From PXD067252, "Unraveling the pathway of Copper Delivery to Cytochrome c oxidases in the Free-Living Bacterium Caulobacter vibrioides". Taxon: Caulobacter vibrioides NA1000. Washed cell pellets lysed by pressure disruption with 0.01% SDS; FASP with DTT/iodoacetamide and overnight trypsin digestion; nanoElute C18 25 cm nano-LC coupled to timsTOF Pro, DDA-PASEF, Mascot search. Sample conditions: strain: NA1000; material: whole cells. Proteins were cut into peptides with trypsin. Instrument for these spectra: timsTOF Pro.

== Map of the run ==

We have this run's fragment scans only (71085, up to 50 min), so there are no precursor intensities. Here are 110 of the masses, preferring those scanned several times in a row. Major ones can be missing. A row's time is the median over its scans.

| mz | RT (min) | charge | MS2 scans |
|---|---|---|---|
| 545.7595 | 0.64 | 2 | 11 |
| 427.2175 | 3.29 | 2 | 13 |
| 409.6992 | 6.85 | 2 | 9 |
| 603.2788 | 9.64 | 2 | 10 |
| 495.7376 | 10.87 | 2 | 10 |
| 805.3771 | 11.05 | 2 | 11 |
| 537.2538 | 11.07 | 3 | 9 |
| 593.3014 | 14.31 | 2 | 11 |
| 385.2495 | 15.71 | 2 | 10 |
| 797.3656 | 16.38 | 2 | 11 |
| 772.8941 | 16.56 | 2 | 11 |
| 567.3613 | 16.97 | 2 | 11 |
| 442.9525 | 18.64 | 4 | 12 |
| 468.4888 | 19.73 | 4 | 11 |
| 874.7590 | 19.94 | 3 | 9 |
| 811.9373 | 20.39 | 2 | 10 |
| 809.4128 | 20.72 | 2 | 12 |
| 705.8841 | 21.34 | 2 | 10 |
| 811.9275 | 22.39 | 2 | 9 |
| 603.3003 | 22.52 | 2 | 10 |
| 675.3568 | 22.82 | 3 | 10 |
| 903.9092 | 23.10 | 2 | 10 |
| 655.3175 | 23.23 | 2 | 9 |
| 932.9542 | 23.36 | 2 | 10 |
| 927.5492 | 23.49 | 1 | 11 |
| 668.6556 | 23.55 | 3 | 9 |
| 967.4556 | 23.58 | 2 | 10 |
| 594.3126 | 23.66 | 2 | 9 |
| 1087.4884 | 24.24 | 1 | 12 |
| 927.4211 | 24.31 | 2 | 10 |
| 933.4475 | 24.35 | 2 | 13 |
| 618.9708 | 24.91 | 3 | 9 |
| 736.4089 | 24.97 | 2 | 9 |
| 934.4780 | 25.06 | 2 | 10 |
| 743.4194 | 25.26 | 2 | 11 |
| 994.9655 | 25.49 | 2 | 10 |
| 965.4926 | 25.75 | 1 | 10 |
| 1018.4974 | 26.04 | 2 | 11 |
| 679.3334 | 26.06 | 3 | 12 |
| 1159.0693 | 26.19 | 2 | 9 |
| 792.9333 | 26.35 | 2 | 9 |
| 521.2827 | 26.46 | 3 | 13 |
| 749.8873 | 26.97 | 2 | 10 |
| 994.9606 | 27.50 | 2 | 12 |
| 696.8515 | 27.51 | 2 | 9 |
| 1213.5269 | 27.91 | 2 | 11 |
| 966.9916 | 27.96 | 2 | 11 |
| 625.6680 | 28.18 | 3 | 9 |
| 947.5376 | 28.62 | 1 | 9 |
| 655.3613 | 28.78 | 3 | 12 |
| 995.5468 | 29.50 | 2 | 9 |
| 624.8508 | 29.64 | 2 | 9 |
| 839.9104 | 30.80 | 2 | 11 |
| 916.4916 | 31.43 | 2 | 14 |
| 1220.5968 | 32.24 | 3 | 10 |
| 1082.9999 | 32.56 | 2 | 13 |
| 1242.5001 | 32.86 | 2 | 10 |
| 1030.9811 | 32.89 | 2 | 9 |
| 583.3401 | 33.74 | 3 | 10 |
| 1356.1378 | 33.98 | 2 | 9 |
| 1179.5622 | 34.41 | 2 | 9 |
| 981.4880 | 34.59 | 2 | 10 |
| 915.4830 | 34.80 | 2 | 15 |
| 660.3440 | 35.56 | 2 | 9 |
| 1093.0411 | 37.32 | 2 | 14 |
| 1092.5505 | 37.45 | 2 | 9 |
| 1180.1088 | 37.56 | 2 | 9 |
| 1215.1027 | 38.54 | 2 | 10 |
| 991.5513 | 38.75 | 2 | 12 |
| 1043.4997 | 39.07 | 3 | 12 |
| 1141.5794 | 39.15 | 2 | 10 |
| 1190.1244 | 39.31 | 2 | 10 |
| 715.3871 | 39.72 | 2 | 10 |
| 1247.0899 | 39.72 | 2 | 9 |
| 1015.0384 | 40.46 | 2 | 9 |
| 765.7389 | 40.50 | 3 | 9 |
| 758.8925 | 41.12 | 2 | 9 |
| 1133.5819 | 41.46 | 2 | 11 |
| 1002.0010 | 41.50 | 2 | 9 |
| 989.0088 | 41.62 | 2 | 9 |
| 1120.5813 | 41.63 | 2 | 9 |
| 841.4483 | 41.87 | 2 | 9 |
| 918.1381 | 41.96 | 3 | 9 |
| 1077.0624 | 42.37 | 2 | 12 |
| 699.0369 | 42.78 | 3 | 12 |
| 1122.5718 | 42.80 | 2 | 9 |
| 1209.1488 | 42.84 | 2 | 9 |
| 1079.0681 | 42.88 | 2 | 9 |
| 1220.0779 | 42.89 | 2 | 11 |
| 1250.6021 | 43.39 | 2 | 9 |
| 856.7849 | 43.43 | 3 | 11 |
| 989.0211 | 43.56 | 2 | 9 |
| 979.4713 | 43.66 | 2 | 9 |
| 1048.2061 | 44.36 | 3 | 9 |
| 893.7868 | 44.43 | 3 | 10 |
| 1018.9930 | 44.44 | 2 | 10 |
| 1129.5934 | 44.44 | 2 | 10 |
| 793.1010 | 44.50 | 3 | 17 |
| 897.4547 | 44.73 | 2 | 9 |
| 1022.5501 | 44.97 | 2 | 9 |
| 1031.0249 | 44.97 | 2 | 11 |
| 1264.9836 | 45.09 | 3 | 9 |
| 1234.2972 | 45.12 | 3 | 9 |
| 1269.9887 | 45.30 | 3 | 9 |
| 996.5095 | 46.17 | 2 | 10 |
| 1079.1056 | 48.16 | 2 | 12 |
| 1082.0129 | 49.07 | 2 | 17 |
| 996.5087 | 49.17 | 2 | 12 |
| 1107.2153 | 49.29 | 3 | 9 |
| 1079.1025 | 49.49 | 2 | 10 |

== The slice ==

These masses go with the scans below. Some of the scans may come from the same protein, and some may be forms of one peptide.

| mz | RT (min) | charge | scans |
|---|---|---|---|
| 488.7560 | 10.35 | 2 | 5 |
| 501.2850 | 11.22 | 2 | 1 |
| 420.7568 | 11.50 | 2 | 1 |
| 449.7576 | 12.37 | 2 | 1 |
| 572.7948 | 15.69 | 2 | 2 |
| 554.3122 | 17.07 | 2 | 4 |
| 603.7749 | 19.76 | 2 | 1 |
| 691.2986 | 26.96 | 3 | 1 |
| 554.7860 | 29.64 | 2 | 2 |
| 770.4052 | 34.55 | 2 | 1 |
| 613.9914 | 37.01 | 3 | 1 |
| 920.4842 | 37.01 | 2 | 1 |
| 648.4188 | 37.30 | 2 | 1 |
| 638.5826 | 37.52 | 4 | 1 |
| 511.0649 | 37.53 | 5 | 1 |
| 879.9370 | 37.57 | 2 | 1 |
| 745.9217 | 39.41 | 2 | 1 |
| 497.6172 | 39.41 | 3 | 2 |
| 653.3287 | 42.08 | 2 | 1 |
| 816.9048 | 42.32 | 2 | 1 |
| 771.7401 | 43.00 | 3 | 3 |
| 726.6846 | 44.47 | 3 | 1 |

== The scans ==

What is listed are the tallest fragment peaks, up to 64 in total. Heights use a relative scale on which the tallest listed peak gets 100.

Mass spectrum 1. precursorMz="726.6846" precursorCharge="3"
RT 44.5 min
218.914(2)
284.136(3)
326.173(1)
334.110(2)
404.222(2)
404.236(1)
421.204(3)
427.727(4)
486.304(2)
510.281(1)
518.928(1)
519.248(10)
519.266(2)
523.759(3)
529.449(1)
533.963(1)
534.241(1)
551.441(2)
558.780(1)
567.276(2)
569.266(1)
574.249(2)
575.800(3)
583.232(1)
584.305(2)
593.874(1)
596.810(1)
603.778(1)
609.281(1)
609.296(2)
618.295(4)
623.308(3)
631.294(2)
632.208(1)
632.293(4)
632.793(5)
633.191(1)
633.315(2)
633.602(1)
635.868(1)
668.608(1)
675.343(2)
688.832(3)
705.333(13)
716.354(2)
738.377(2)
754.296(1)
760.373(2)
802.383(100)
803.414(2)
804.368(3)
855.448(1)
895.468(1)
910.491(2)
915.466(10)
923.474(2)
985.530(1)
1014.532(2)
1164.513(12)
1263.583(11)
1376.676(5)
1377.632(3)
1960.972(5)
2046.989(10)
Identified fragments:
404.222: y4
519.248: y5
705.333: y6
802.383: y7
915.466: y8
1014.532: y9
2046.989: y18
334.110: b3
754.296: b6
1164.513: b10
1263.583: b11
632.293: b11 2+
1376.676: b12
688.832: b12 2+
760.373: int(PWHPEL)
632.793: b11 2+ isotope
Ranked matches: {"MSDPWHPELAVLPWDATGR": "99%"}

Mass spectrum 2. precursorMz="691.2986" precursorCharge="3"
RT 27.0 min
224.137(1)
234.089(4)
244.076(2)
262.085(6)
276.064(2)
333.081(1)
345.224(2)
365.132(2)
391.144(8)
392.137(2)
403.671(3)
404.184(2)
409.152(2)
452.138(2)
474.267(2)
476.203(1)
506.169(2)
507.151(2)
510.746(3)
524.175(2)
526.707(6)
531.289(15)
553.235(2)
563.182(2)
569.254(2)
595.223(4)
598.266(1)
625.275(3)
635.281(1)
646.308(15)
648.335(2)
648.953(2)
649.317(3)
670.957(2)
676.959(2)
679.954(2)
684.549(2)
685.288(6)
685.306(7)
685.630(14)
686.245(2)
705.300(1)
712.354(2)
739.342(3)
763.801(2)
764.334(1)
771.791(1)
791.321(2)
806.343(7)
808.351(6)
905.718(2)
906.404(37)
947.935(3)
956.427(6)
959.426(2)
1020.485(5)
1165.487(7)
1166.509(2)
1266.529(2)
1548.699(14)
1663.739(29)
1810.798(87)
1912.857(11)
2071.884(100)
Identified fragments:
345.224: y3
474.267: y4
531.289: y5
646.308: y6
806.343: y7
403.671: y7 2+
1020.485: y9
510.746: y9 2+
739.342: y13 2+
1548.699: y14
1663.739: y15
1810.798: y16
956.427: y17 2+
262.085: b2
409.152: b3
524.175: b4
595.223: b5
526.707: b9 2+
1165.487: b10
1266.529: b11
244.076: b2-H2O
391.144: b3-H2O
506.169: b4-H2O
234.089: a2
685.288: p-H2O 3+
685.630: p-NH3 3+
2071.884: p
276.064: int(C(+57.02)D)
Ranked matches: {"C(+57.02)TFDADRGELTC(+57.02)DGEAVR": "99%"}

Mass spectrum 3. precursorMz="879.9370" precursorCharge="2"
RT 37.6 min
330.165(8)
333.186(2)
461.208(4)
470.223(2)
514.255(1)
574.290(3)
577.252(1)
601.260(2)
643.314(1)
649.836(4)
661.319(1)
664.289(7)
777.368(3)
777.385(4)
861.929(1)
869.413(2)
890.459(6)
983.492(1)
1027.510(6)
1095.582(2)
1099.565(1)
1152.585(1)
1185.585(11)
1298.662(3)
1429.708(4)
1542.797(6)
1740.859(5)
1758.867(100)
Identified fragments:
333.186: y3
577.252: y5
664.289: y6
777.368: y7
890.459: y8
1027.510: y9
514.255: y9 2+
1185.585: y11
1298.662: y12
649.836: y12 2+
1429.708: y13
1542.797: y14
330.165: b3
461.208: b4
574.290: b5
661.319: b6
869.413: b8
1095.582: b10
643.314: b6-H2O
1758.867: p
Ranked matches: {"TDLMLSAHLLSEDSAR": "99%"}

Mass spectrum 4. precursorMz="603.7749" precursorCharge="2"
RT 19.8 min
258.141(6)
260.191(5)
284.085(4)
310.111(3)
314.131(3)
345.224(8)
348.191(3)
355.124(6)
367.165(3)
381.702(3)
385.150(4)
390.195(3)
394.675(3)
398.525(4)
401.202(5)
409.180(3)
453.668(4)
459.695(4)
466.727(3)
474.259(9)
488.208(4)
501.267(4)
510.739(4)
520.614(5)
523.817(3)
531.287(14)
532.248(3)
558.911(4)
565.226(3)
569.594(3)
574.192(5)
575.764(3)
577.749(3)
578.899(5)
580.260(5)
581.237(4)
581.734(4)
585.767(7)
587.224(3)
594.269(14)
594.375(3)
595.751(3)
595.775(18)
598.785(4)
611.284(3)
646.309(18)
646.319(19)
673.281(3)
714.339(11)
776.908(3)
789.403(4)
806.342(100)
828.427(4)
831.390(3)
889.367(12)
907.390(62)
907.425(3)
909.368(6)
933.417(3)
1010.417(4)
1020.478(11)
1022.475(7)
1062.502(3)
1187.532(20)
Compared with scan 2, this peptide measures about 865.34 Da lighter. Shared peaks include scan 2's y3, y4, y5, y6, y7, y9 and y9 2+.
Identified fragments:
345.224: y3
474.259: y4
531.287: y5
646.319: y6
806.342: y7
907.390: y8
1020.478: y9
510.739: y9 2+
401.202: b4
394.675: y7-H2O 2+
Ranked matches: {"GELTC(+57.02)DGEAVR": "99%"}

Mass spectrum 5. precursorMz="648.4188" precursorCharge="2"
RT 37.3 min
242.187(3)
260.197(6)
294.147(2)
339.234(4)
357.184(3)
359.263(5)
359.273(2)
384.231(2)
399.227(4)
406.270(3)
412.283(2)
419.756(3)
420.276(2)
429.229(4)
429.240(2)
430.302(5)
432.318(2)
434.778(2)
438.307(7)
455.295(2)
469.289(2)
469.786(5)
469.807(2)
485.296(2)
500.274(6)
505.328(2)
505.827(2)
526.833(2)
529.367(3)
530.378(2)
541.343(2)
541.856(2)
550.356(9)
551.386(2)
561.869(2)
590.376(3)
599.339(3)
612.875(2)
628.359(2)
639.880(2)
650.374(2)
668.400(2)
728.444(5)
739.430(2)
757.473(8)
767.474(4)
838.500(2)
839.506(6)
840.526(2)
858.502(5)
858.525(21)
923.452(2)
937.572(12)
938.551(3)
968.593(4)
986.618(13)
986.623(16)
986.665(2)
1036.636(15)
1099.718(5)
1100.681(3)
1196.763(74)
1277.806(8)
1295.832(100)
Identified fragments:
260.197: y2
359.263: y3
430.302: y4
529.367: y5
757.473: y7
858.525: y8
986.623: y9
1099.718: y10
550.356: y10 2+
1196.763: y11
438.307: b4
767.474: b7
384.231: b7 2+
937.572: b9
469.289: b9 2+
1036.636: b10
242.187: y2-H2O
840.526: y8-H2O
485.296: y9-NH3 2+
541.343: y10-H2O 2+
590.376: y11-NH3 2+
1295.832: p
399.227: int(DLVA)
668.400: int(PLKTDL)
Ranked matches: {"VPLKTDLVAVLK": "99%"}

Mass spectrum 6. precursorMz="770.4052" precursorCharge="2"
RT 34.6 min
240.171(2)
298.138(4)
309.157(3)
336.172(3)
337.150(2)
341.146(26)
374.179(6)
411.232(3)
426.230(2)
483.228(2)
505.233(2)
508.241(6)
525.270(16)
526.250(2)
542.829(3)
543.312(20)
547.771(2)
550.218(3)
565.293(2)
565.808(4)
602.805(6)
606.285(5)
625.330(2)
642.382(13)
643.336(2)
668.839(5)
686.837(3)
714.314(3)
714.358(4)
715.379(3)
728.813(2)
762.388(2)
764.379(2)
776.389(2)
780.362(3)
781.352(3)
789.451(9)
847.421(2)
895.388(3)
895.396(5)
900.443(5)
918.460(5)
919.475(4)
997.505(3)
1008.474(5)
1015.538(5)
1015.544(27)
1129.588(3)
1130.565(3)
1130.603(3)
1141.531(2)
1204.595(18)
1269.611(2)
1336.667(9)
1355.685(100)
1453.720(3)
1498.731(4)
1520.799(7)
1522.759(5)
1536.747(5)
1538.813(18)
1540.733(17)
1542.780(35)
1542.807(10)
Identified fragments:
543.312: y5
642.382: y6
789.451: y7
1015.544: y9
1129.588: y10
565.293: y10 2+
1355.685: y12
411.232: b4
525.270: b5
997.505: b9
508.241: b5-NH3
298.138: int(APE)
341.146: int(PEN)
714.314: int(PENPEF)
Ranked matches: {"LAPENPEFVPAVEK": "90%"}

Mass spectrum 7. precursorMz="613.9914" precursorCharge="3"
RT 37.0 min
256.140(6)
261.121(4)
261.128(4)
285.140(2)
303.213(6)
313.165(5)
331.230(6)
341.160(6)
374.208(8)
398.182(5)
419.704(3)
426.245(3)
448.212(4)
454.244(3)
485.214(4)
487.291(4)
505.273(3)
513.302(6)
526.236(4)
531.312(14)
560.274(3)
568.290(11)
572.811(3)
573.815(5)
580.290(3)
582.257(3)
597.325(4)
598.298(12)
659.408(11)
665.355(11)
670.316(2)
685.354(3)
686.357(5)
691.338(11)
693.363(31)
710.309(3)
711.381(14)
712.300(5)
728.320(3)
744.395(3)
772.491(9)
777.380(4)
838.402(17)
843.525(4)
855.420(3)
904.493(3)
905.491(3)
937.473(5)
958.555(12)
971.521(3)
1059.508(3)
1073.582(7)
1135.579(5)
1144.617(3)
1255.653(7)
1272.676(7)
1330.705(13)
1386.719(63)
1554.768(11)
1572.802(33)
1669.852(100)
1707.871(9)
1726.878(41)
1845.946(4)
Identified fragments:
331.230: y3
531.312: y5
659.408: y6
772.491: y7
843.525: y8
958.555: y9
1073.582: y10
1144.617: y11
572.811: y11 2+
1272.676: y12
665.355: y13 2+
1386.719: y14
1572.802: y15
1669.852: y16
1726.878: y17
454.244: b4
568.290: b6
513.302: y5-H2O
1255.653: y12-NH3
685.354: y14-NH3 2+
855.420: y17-NH3 2+
341.160: int(GPW)
398.182: int(GPWG)
526.236: int(PWGGQ)
Ranked matches: {"LGPWGGQADDALKAELAK": "99%"}

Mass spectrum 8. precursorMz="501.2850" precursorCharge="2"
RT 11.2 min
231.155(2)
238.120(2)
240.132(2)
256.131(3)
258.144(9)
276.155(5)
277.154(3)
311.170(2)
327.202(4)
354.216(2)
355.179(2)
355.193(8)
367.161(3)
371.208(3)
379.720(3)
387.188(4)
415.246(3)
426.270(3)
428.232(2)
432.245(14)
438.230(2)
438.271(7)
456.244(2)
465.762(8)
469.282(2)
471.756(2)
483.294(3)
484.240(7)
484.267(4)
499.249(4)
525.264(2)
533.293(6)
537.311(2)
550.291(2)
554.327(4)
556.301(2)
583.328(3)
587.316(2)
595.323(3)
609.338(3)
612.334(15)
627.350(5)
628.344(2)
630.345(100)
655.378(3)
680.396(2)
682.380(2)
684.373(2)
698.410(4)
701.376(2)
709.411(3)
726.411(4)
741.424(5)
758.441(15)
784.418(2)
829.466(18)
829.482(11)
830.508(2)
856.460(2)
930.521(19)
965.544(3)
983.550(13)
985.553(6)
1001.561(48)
Identified fragments:
276.155: y2
432.245: y4
533.293: y5
630.345: y6
758.441: y7
379.720: y7 2+
829.482: y8
415.246: y8 2+
930.521: y9
465.762: y9 2+
469.282: b5
627.350: b7
726.411: b8
428.232: b9 2+
258.144: y2-H2O
612.334: y6-H2O
741.424: y7-NH3
371.208: y7-NH3 2+
354.216: b4-H2O
355.193: b4-NH3
277.154: b6-NH3 2+
609.338: b7-H2O
1001.561: p
238.120: int(PTG-H2O)
256.131: int(PTG)
327.202: int(KPT)
387.188: int(TGVE)
484.240: int(PTGVE)
Ranked matches: {"ATAKPTGVEK": "99%"}

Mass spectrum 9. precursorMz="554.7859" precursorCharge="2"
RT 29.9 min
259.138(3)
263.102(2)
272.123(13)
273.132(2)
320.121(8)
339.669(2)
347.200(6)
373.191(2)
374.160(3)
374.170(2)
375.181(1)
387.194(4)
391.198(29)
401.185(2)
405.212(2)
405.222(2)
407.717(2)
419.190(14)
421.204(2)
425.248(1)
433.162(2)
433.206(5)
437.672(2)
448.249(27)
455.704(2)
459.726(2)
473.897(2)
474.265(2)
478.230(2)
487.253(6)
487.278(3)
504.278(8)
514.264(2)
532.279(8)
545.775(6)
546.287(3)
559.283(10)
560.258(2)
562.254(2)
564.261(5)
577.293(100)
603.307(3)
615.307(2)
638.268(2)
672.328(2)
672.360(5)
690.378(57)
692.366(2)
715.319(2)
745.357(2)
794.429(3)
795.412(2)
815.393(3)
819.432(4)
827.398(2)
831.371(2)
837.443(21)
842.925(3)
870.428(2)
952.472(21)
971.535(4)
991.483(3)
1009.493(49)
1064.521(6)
Identified fragments:
347.200: y3
448.249: y4
577.293: y5
690.378: y6
837.443: y7
952.472: y8
1009.493: y9
272.123: b3
419.190: b4
532.279: b5
259.138: y2-NH3
559.283: y5-H2O
672.360: y6-H2O
819.432: y7-H2O
991.483: y9-H2O
401.185: b4-H2O
514.264: b5-H2O
815.393: b8-H2O
391.198: a4
504.278: a5
545.775: p-H2O 2+
263.102: int(DF)
320.121: int(GDF)
433.206: int(GDFI)
Ranked matches: {"VGDFIETATR": "99%"}

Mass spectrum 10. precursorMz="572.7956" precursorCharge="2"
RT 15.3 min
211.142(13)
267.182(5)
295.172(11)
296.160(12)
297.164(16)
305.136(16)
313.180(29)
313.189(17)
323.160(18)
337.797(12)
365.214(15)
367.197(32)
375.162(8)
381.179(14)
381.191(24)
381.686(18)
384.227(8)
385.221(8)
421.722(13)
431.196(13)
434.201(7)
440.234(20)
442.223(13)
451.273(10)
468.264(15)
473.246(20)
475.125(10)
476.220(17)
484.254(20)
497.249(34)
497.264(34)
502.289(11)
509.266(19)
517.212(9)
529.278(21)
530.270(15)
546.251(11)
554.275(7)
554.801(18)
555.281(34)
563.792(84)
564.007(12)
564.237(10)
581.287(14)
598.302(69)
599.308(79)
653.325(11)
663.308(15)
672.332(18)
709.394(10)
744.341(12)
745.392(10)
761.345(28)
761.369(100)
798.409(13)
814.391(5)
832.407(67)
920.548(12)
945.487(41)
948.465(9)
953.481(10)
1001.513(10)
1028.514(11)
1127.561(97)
Identified fragments:
440.234: y3
497.264: y4
598.302: y5
761.369: y6
381.191: y6 2+
832.407: y7
945.487: y8
473.246: y8 2+
313.189: b3
384.227: b4
581.287: y5-NH3
744.341: y6-NH3
814.391: y7-H2O
295.172: b3-H2O
296.160: b3-NH3
367.197: b4-NH3
529.278: b5-H2O
530.270: b5-NH3
563.792: p-H2O 2+
Ranked matches: {"QALAYTGHQR": "99%"}

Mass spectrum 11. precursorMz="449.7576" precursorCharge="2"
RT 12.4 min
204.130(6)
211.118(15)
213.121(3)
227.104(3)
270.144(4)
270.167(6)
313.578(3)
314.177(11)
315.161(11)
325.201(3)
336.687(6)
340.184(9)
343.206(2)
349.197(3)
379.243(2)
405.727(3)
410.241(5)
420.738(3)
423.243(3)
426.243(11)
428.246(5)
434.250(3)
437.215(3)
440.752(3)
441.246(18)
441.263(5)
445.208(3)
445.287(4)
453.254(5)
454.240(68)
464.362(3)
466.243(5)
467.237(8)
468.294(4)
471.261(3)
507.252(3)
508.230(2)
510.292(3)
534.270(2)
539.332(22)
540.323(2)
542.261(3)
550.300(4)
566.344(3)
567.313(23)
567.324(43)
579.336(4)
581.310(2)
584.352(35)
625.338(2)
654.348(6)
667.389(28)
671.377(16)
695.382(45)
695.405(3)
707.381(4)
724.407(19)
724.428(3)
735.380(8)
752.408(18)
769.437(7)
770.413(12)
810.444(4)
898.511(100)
Identified fragments:
204.130: y2
671.377: y6
325.201: b3
454.240: b4
567.324: b5
695.382: b6
752.408: b7
315.161: y3-NH3
428.246: y4-NH3
654.348: y6-NH3
810.444: y7-NH3
405.727: y7-NH3 2+
211.118: b2-NH3
437.215: b4-NH3
550.300: b5-NH3
735.380: b7-NH3
426.243: a4
539.332: a5
667.389: a6
724.407: a7
440.752: p-H2O 2+
441.246: p-NH3 2+
898.511: p
227.104: int(PE)
340.184: int(PEL)
Ranked matches: {"ARPELQGK": "99%"}

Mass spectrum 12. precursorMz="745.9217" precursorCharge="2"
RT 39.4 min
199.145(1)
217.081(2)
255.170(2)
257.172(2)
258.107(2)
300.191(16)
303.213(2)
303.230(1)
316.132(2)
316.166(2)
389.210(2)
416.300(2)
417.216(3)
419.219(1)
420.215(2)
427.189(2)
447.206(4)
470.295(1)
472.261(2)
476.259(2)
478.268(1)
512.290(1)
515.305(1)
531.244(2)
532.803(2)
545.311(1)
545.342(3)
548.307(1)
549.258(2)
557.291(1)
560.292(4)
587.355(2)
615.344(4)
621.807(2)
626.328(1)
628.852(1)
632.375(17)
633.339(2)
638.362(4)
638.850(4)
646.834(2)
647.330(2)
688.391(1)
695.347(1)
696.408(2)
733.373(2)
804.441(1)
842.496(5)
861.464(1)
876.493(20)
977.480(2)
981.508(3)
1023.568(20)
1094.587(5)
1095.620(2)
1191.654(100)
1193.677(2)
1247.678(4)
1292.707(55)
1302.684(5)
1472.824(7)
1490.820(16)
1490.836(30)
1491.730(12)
Identified fragments:
303.213: y2
416.300: y3
545.342: y4
632.375: y5
876.493: y7
1023.568: y8
512.290: y8 2+
1094.587: y9
1191.654: y10
1292.707: y11
199.145: b2
300.191: b3
615.344: b6
587.355: a6
1490.836: p
217.081: int(SE)
316.166: int(PAF)
417.216: int(TPAF)
447.206: int(PAFM)
560.292: int(PAFMI)
Ranked matches: {"VVTPAFMISELKR": "99%"}

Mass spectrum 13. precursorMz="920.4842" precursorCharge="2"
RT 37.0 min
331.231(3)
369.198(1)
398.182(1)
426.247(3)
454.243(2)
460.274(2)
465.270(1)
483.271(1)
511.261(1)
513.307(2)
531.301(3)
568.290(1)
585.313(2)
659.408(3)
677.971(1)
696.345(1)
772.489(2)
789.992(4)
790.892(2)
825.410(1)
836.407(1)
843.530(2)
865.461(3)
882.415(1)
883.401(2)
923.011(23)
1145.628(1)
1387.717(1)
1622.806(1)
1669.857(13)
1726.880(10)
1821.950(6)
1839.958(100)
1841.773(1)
The same neutral mass as scan 7, in a different charge state and at about the same time. The peaks in common include scan 7's b4, b6, y3, y6, y7, y8, y16 and y17.
Identified fragments:
331.231: y3
460.274: y4
659.408: y6
772.489: y7
843.530: y8
1669.857: y16
1726.880: y17
454.243: b4
511.261: b5
568.290: b6
696.345: b7
882.415: b9
1622.806: b16
513.307: y5-H2O
426.247: a4
483.271: a5
1839.958: p
398.182: int(GPWG)
Ranked matches: {"LGPWGGQADDALKAELAK": "99%"}

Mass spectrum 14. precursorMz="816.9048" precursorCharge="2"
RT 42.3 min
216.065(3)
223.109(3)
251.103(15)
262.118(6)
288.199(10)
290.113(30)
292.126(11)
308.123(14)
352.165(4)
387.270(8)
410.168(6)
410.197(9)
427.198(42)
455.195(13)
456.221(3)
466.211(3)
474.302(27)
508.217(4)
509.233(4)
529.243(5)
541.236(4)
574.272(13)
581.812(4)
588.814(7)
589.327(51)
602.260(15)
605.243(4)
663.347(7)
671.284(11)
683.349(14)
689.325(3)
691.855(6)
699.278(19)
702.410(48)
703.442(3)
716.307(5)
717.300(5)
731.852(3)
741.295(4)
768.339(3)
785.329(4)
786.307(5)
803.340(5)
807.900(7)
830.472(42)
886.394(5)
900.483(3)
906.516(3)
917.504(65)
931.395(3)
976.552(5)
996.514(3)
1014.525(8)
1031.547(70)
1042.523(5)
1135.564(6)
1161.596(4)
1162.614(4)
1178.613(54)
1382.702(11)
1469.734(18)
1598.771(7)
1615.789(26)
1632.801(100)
Identified fragments:
288.199: y2
387.270: y3
474.302: y4
589.327: y5
702.410: y6
830.472: y7
917.504: y8
1031.547: y9
1178.613: y10
663.347: y11 2+
1382.702: y12
691.855: y12 2+
1469.734: y13
251.103: b2
308.123: b3
455.195: b4
602.260: b5
716.307: b6
803.340: b7
931.395: b8
900.483: y8-NH3
1014.525: y9-NH3
1161.596: y10-NH3
683.349: y12-NH3 2+
290.113: b3-H2O
699.278: b6-NH3
785.329: b7-H2O
786.307: b7-NH3
223.109: a2
427.198: a4
807.900: p-H2O 2+
1632.801: p
262.118: int(FN)
352.165: int(GFF)
466.211: int(GFFN)
Ranked matches: {"YSGFFNSQLDSVLR": "99%"}

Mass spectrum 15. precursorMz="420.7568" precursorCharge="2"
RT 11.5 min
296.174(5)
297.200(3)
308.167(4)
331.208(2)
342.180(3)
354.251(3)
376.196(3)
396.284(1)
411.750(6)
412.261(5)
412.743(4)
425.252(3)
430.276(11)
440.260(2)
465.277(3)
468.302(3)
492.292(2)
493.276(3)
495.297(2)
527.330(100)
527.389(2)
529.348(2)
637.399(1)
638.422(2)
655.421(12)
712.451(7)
Identified fragments:
331.208: y3
430.276: y4
527.330: y5
655.421: y6
712.451: y7
296.174: b3-H2O
492.292: b5-H2O
493.276: b5-NH3
411.750: p-H2O 2+
Ranked matches: {"QGKPVVGR": "99%"}

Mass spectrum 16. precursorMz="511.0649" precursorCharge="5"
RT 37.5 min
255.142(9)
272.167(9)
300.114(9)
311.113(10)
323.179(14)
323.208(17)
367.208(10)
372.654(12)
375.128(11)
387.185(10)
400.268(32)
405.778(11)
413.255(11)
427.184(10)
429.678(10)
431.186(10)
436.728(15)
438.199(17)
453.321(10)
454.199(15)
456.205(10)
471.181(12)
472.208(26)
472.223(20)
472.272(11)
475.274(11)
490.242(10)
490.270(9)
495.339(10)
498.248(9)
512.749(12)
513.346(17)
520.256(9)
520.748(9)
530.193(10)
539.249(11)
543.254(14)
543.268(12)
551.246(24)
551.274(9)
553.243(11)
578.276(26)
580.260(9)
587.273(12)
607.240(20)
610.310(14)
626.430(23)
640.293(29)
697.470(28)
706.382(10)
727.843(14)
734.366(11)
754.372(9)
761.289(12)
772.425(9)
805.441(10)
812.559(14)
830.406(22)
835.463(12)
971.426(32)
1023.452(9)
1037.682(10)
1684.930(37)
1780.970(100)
Identified fragments:
272.167: y2
400.268: y3
513.346: y4
626.430: y5
697.470: y6
405.778: y7 2+
1037.682: y9
1780.970: y16
472.208: b5
640.293: b7
255.142: y2-NH3
495.339: y4-H2O
805.441: y14-NH3 2+
454.199: b5-H2O
551.246: b6-H2O
Ranked matches: {"ATDPSPAMPGEGEHHNLLALIKPR": "90%"}

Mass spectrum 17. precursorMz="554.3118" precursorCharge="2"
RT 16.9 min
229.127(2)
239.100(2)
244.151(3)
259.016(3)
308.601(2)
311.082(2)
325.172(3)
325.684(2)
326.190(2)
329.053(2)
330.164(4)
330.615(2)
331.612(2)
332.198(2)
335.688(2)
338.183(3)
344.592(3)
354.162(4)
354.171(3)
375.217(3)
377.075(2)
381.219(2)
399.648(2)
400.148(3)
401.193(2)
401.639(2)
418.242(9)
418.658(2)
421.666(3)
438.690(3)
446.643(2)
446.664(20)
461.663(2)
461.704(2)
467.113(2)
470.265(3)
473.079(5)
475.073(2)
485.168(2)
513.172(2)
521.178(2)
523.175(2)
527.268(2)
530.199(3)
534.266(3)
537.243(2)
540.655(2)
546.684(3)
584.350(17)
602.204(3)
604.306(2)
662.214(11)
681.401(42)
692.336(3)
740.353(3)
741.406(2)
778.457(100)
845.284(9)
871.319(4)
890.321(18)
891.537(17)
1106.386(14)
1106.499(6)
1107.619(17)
Identified fragments:
584.350: y5
681.401: y6
778.457: y7
891.537: y8
330.164: b3
470.265: y4-NH3
332.198: y6-H2O 2+
381.219: y7-NH3 2+
Ranked matches: {"TDLPPPRPSK": "90%"}

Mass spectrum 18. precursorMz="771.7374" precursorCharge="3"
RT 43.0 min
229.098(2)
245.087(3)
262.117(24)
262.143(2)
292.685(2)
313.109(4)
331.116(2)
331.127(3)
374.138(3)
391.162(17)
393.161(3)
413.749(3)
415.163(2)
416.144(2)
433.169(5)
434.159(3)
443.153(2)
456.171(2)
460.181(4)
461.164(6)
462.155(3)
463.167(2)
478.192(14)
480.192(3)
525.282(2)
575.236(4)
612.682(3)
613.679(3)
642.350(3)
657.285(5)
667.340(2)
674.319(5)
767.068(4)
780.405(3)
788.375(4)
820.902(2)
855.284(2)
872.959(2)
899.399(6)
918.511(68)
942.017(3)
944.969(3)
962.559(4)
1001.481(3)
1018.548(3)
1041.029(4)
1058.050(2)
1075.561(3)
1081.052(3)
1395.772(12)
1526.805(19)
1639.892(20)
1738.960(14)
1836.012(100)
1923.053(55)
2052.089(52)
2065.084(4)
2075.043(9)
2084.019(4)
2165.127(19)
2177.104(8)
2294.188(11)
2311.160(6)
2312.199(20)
Identified fragments:
292.685: y5 2+
413.749: y7 2+
1395.772: y12
1526.805: y13
1639.892: y14
1738.960: y15
1836.012: y16
918.511: y16 2+
1923.053: y17
2052.089: y18
262.117: b2
391.162: b3
478.192: b4
674.319: b6
374.138: b3-NH3
460.181: b4-H2O
461.164: b4-NH3
657.285: b6-NH3
331.127: int(NES)
Ranked matches: {"FNESPVIMLNNIDELGRPVR": "90%"}

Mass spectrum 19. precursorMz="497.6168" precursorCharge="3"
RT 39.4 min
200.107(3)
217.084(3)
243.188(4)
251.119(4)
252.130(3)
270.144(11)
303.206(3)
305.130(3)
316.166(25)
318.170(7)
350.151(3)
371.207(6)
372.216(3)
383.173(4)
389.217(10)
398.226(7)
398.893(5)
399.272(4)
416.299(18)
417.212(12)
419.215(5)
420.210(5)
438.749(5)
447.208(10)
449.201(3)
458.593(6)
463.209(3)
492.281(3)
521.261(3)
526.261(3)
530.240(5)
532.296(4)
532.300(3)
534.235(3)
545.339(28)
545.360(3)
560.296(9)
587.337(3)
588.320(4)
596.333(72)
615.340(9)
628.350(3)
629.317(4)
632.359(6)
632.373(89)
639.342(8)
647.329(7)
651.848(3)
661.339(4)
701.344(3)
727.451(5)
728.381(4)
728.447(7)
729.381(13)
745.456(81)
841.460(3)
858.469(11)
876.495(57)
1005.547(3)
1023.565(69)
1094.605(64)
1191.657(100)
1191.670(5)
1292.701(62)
The same neutral mass as scan 12, in a different charge state and at about the same time. Recurring here: scan 12's y3, y4, y5, y7, y8, y9, y10 and y11.
Identified fragments:
416.299: y3
545.339: y4
632.373: y5
745.456: y6
876.495: y7
438.749: y7 2+
1023.565: y8
1094.605: y9
1191.657: y10
596.333: y10 2+
1292.701: y11
615.340: b6
399.272: y3-NH3
727.451: y6-H2O
1005.547: y8-H2O
728.381: b7-H2O
841.460: b8-H2O
270.144: int(TPA)
316.166: int(PAF)
350.151: int(AFM)
417.212: int(TPAF)
447.208: int(PAFM)
Ranked matches: {"VVTPAFMISELKR": "99%"}

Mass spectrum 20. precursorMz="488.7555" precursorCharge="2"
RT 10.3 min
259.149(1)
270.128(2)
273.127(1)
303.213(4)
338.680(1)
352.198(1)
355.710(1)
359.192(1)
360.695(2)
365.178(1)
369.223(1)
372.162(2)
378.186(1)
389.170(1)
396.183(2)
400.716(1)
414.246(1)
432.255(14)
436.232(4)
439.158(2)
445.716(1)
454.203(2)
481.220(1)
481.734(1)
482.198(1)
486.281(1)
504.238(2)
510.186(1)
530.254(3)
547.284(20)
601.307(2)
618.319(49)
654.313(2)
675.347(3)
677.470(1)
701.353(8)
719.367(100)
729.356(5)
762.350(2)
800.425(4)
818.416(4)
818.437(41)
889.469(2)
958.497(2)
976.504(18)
Identified fragments:
303.213: y2
432.255: y3
547.284: y4
618.319: y5
719.367: y6
818.437: y7
889.469: y8
359.192: b4
414.246: y3-H2O
530.254: y4-NH3
701.353: y6-H2O
800.425: y7-H2O
400.716: y7-H2O 2+
436.232: y8-H2O 2+
976.504: p
Ranked matches: {"SAVTADEKR": "99%"}

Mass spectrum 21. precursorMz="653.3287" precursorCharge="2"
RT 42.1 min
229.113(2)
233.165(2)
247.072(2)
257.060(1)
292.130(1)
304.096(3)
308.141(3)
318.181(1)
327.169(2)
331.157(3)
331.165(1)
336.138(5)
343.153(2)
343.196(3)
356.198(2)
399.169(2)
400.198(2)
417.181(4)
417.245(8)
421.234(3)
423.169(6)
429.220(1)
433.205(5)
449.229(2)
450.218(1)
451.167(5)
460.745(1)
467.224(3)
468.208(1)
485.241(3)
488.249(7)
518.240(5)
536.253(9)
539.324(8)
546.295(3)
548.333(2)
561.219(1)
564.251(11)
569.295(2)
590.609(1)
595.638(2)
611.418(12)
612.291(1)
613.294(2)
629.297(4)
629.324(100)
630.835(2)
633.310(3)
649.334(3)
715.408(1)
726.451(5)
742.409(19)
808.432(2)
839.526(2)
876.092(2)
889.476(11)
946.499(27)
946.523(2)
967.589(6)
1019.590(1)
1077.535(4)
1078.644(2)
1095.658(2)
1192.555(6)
Identified fragments: no assignments
Ranked matches: unknown

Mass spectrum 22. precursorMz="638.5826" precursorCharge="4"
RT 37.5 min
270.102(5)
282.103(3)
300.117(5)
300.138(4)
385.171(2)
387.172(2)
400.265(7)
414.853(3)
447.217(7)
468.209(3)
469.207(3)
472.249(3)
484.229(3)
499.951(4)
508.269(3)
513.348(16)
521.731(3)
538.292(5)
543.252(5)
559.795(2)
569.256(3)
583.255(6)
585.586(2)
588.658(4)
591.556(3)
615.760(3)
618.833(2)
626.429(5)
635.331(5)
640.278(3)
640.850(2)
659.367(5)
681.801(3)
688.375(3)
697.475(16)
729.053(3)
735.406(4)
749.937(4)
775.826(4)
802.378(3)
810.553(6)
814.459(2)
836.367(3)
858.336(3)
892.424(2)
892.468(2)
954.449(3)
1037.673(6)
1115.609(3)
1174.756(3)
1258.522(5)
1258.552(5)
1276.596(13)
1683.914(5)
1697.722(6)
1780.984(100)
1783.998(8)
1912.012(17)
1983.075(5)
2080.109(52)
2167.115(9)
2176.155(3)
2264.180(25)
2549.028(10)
Same neutral mass as scan 16, at another charge and at about the same time. Recurring here: that scan's y3, y4, y5, y6, y9 and y16.
Identified fragments:
400.265: y3
513.348: y4
626.429: y5
697.475: y6
810.553: y7
1037.673: y9
1174.756: y10
499.951: y13 3+
1683.914: y15
1780.984: y16
1912.012: y17
1983.075: y18
2080.109: y19
2167.115: y20
2264.180: y21
385.171: b4
569.256: b6
954.449: b19-H2O 2+
300.117: int(DPS)
300.138: int(PAM)
583.255: int(PAMPGE)
Ranked matches: {"ATDPSPAMPGEGEHHNLLALIKPR": "99%"}

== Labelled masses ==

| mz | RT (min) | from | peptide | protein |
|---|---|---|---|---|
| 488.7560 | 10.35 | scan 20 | SAVTADEKR | Aminobenzoyl-glutamate transport protein (A0A0H3C6A0) |
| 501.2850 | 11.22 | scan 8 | ATAKPTGVEK | mcsS |
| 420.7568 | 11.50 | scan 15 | QGKPVVGR | TldD/PmbA family protein (A0A0H3CB00) |
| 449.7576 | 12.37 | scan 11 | ARPELQGK | rutB |
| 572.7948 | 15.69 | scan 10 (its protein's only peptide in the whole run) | QALAYTGHQR | AcrR-family transcriptional regulator (A0A0H3C8H8) (rests on one peptide) |
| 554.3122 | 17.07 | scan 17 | TDLPPPRPSK | mcsS |
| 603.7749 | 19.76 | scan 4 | GELTC(+57.02)DGEAVR | Two-component response regulator petR (A0A0H3CC56) |
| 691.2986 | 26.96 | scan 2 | C(+57.02)TFDADRGELTC(+57.02)DGEAVR | Two-component response regulator petR (A0A0H3CC56) |
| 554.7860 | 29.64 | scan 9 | VGDFIETATR | mcsS |
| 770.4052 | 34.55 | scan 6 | LAPENPEFVPAVEK | TldD/PmbA family protein (A0A0H3CB00) |
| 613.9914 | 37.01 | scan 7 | LGPWGGQADDALKAELAK | Aminobenzoyl-glutamate transport protein (A0A0H3C6A0) |
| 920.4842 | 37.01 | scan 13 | LGPWGGQADDALKAELAK | Aminobenzoyl-glutamate transport protein (A0A0H3C6A0) |
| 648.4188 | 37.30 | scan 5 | VPLKTDLVAVLK | mcsS |
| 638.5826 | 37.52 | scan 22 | ATDPSPAMPGEGEHHNLLALIKPR | mcsS |
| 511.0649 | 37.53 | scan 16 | ATDPSPAMPGEGEHHNLLALIKPR | mcsS |
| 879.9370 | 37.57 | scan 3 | TDLMLSAHLLSEDSAR | mcsS |
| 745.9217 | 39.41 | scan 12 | VVTPAFMISELKR | fliP |
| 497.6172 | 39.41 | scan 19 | VVTPAFMISELKR | fliP |
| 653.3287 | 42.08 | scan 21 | no label | - |
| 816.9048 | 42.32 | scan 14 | YSGFFNSQLDSVLR | rutB |
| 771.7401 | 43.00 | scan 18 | FNESPVIMLNNIDELGRPVR | TldD/PmbA family protein (A0A0H3CB00) |
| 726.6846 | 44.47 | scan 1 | MSDPWHPELAVLPWDATGR | TldD/PmbA family protein (A0A0H3CB00) |

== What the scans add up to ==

- Scans 1, 6, 15 and 18: 4 peptides of TldD/PmbA family protein (CCNA_02915, A0A0H3CB00). These scans cover residues 91-104, 278-296, 322-329 and 396-415 of its 441 residues.
- Scans 2 and 4: 2 peptides of Two-component response regulator petR (CCNA_03026, A0A0H3CC56). These scans cover residues 145-162 of its 233 residues.
- Scans 3, 5, 8, 9, 16, 17 and 22: 6 peptides of Small-conductance mechanosensitive channel (mcsS, A0A0H3CDV2). These scans cover residues 145-154, 205-216, 264-313 and 318-327 of its 328 residues.
- Scans 7, 13 and 20: 2 peptides of Aminobenzoyl-glutamate transport protein (CCNA_00782, A0A0H3C6A0). These scans cover residues 256-282 of its 539 residues.
- Scans 11 and 14: 2 peptides of Ureidoacrylate amidohydrolase RutB (rutB, B8H1Q1). These scans cover residues 111-118 and 147-160 of its 238 residues.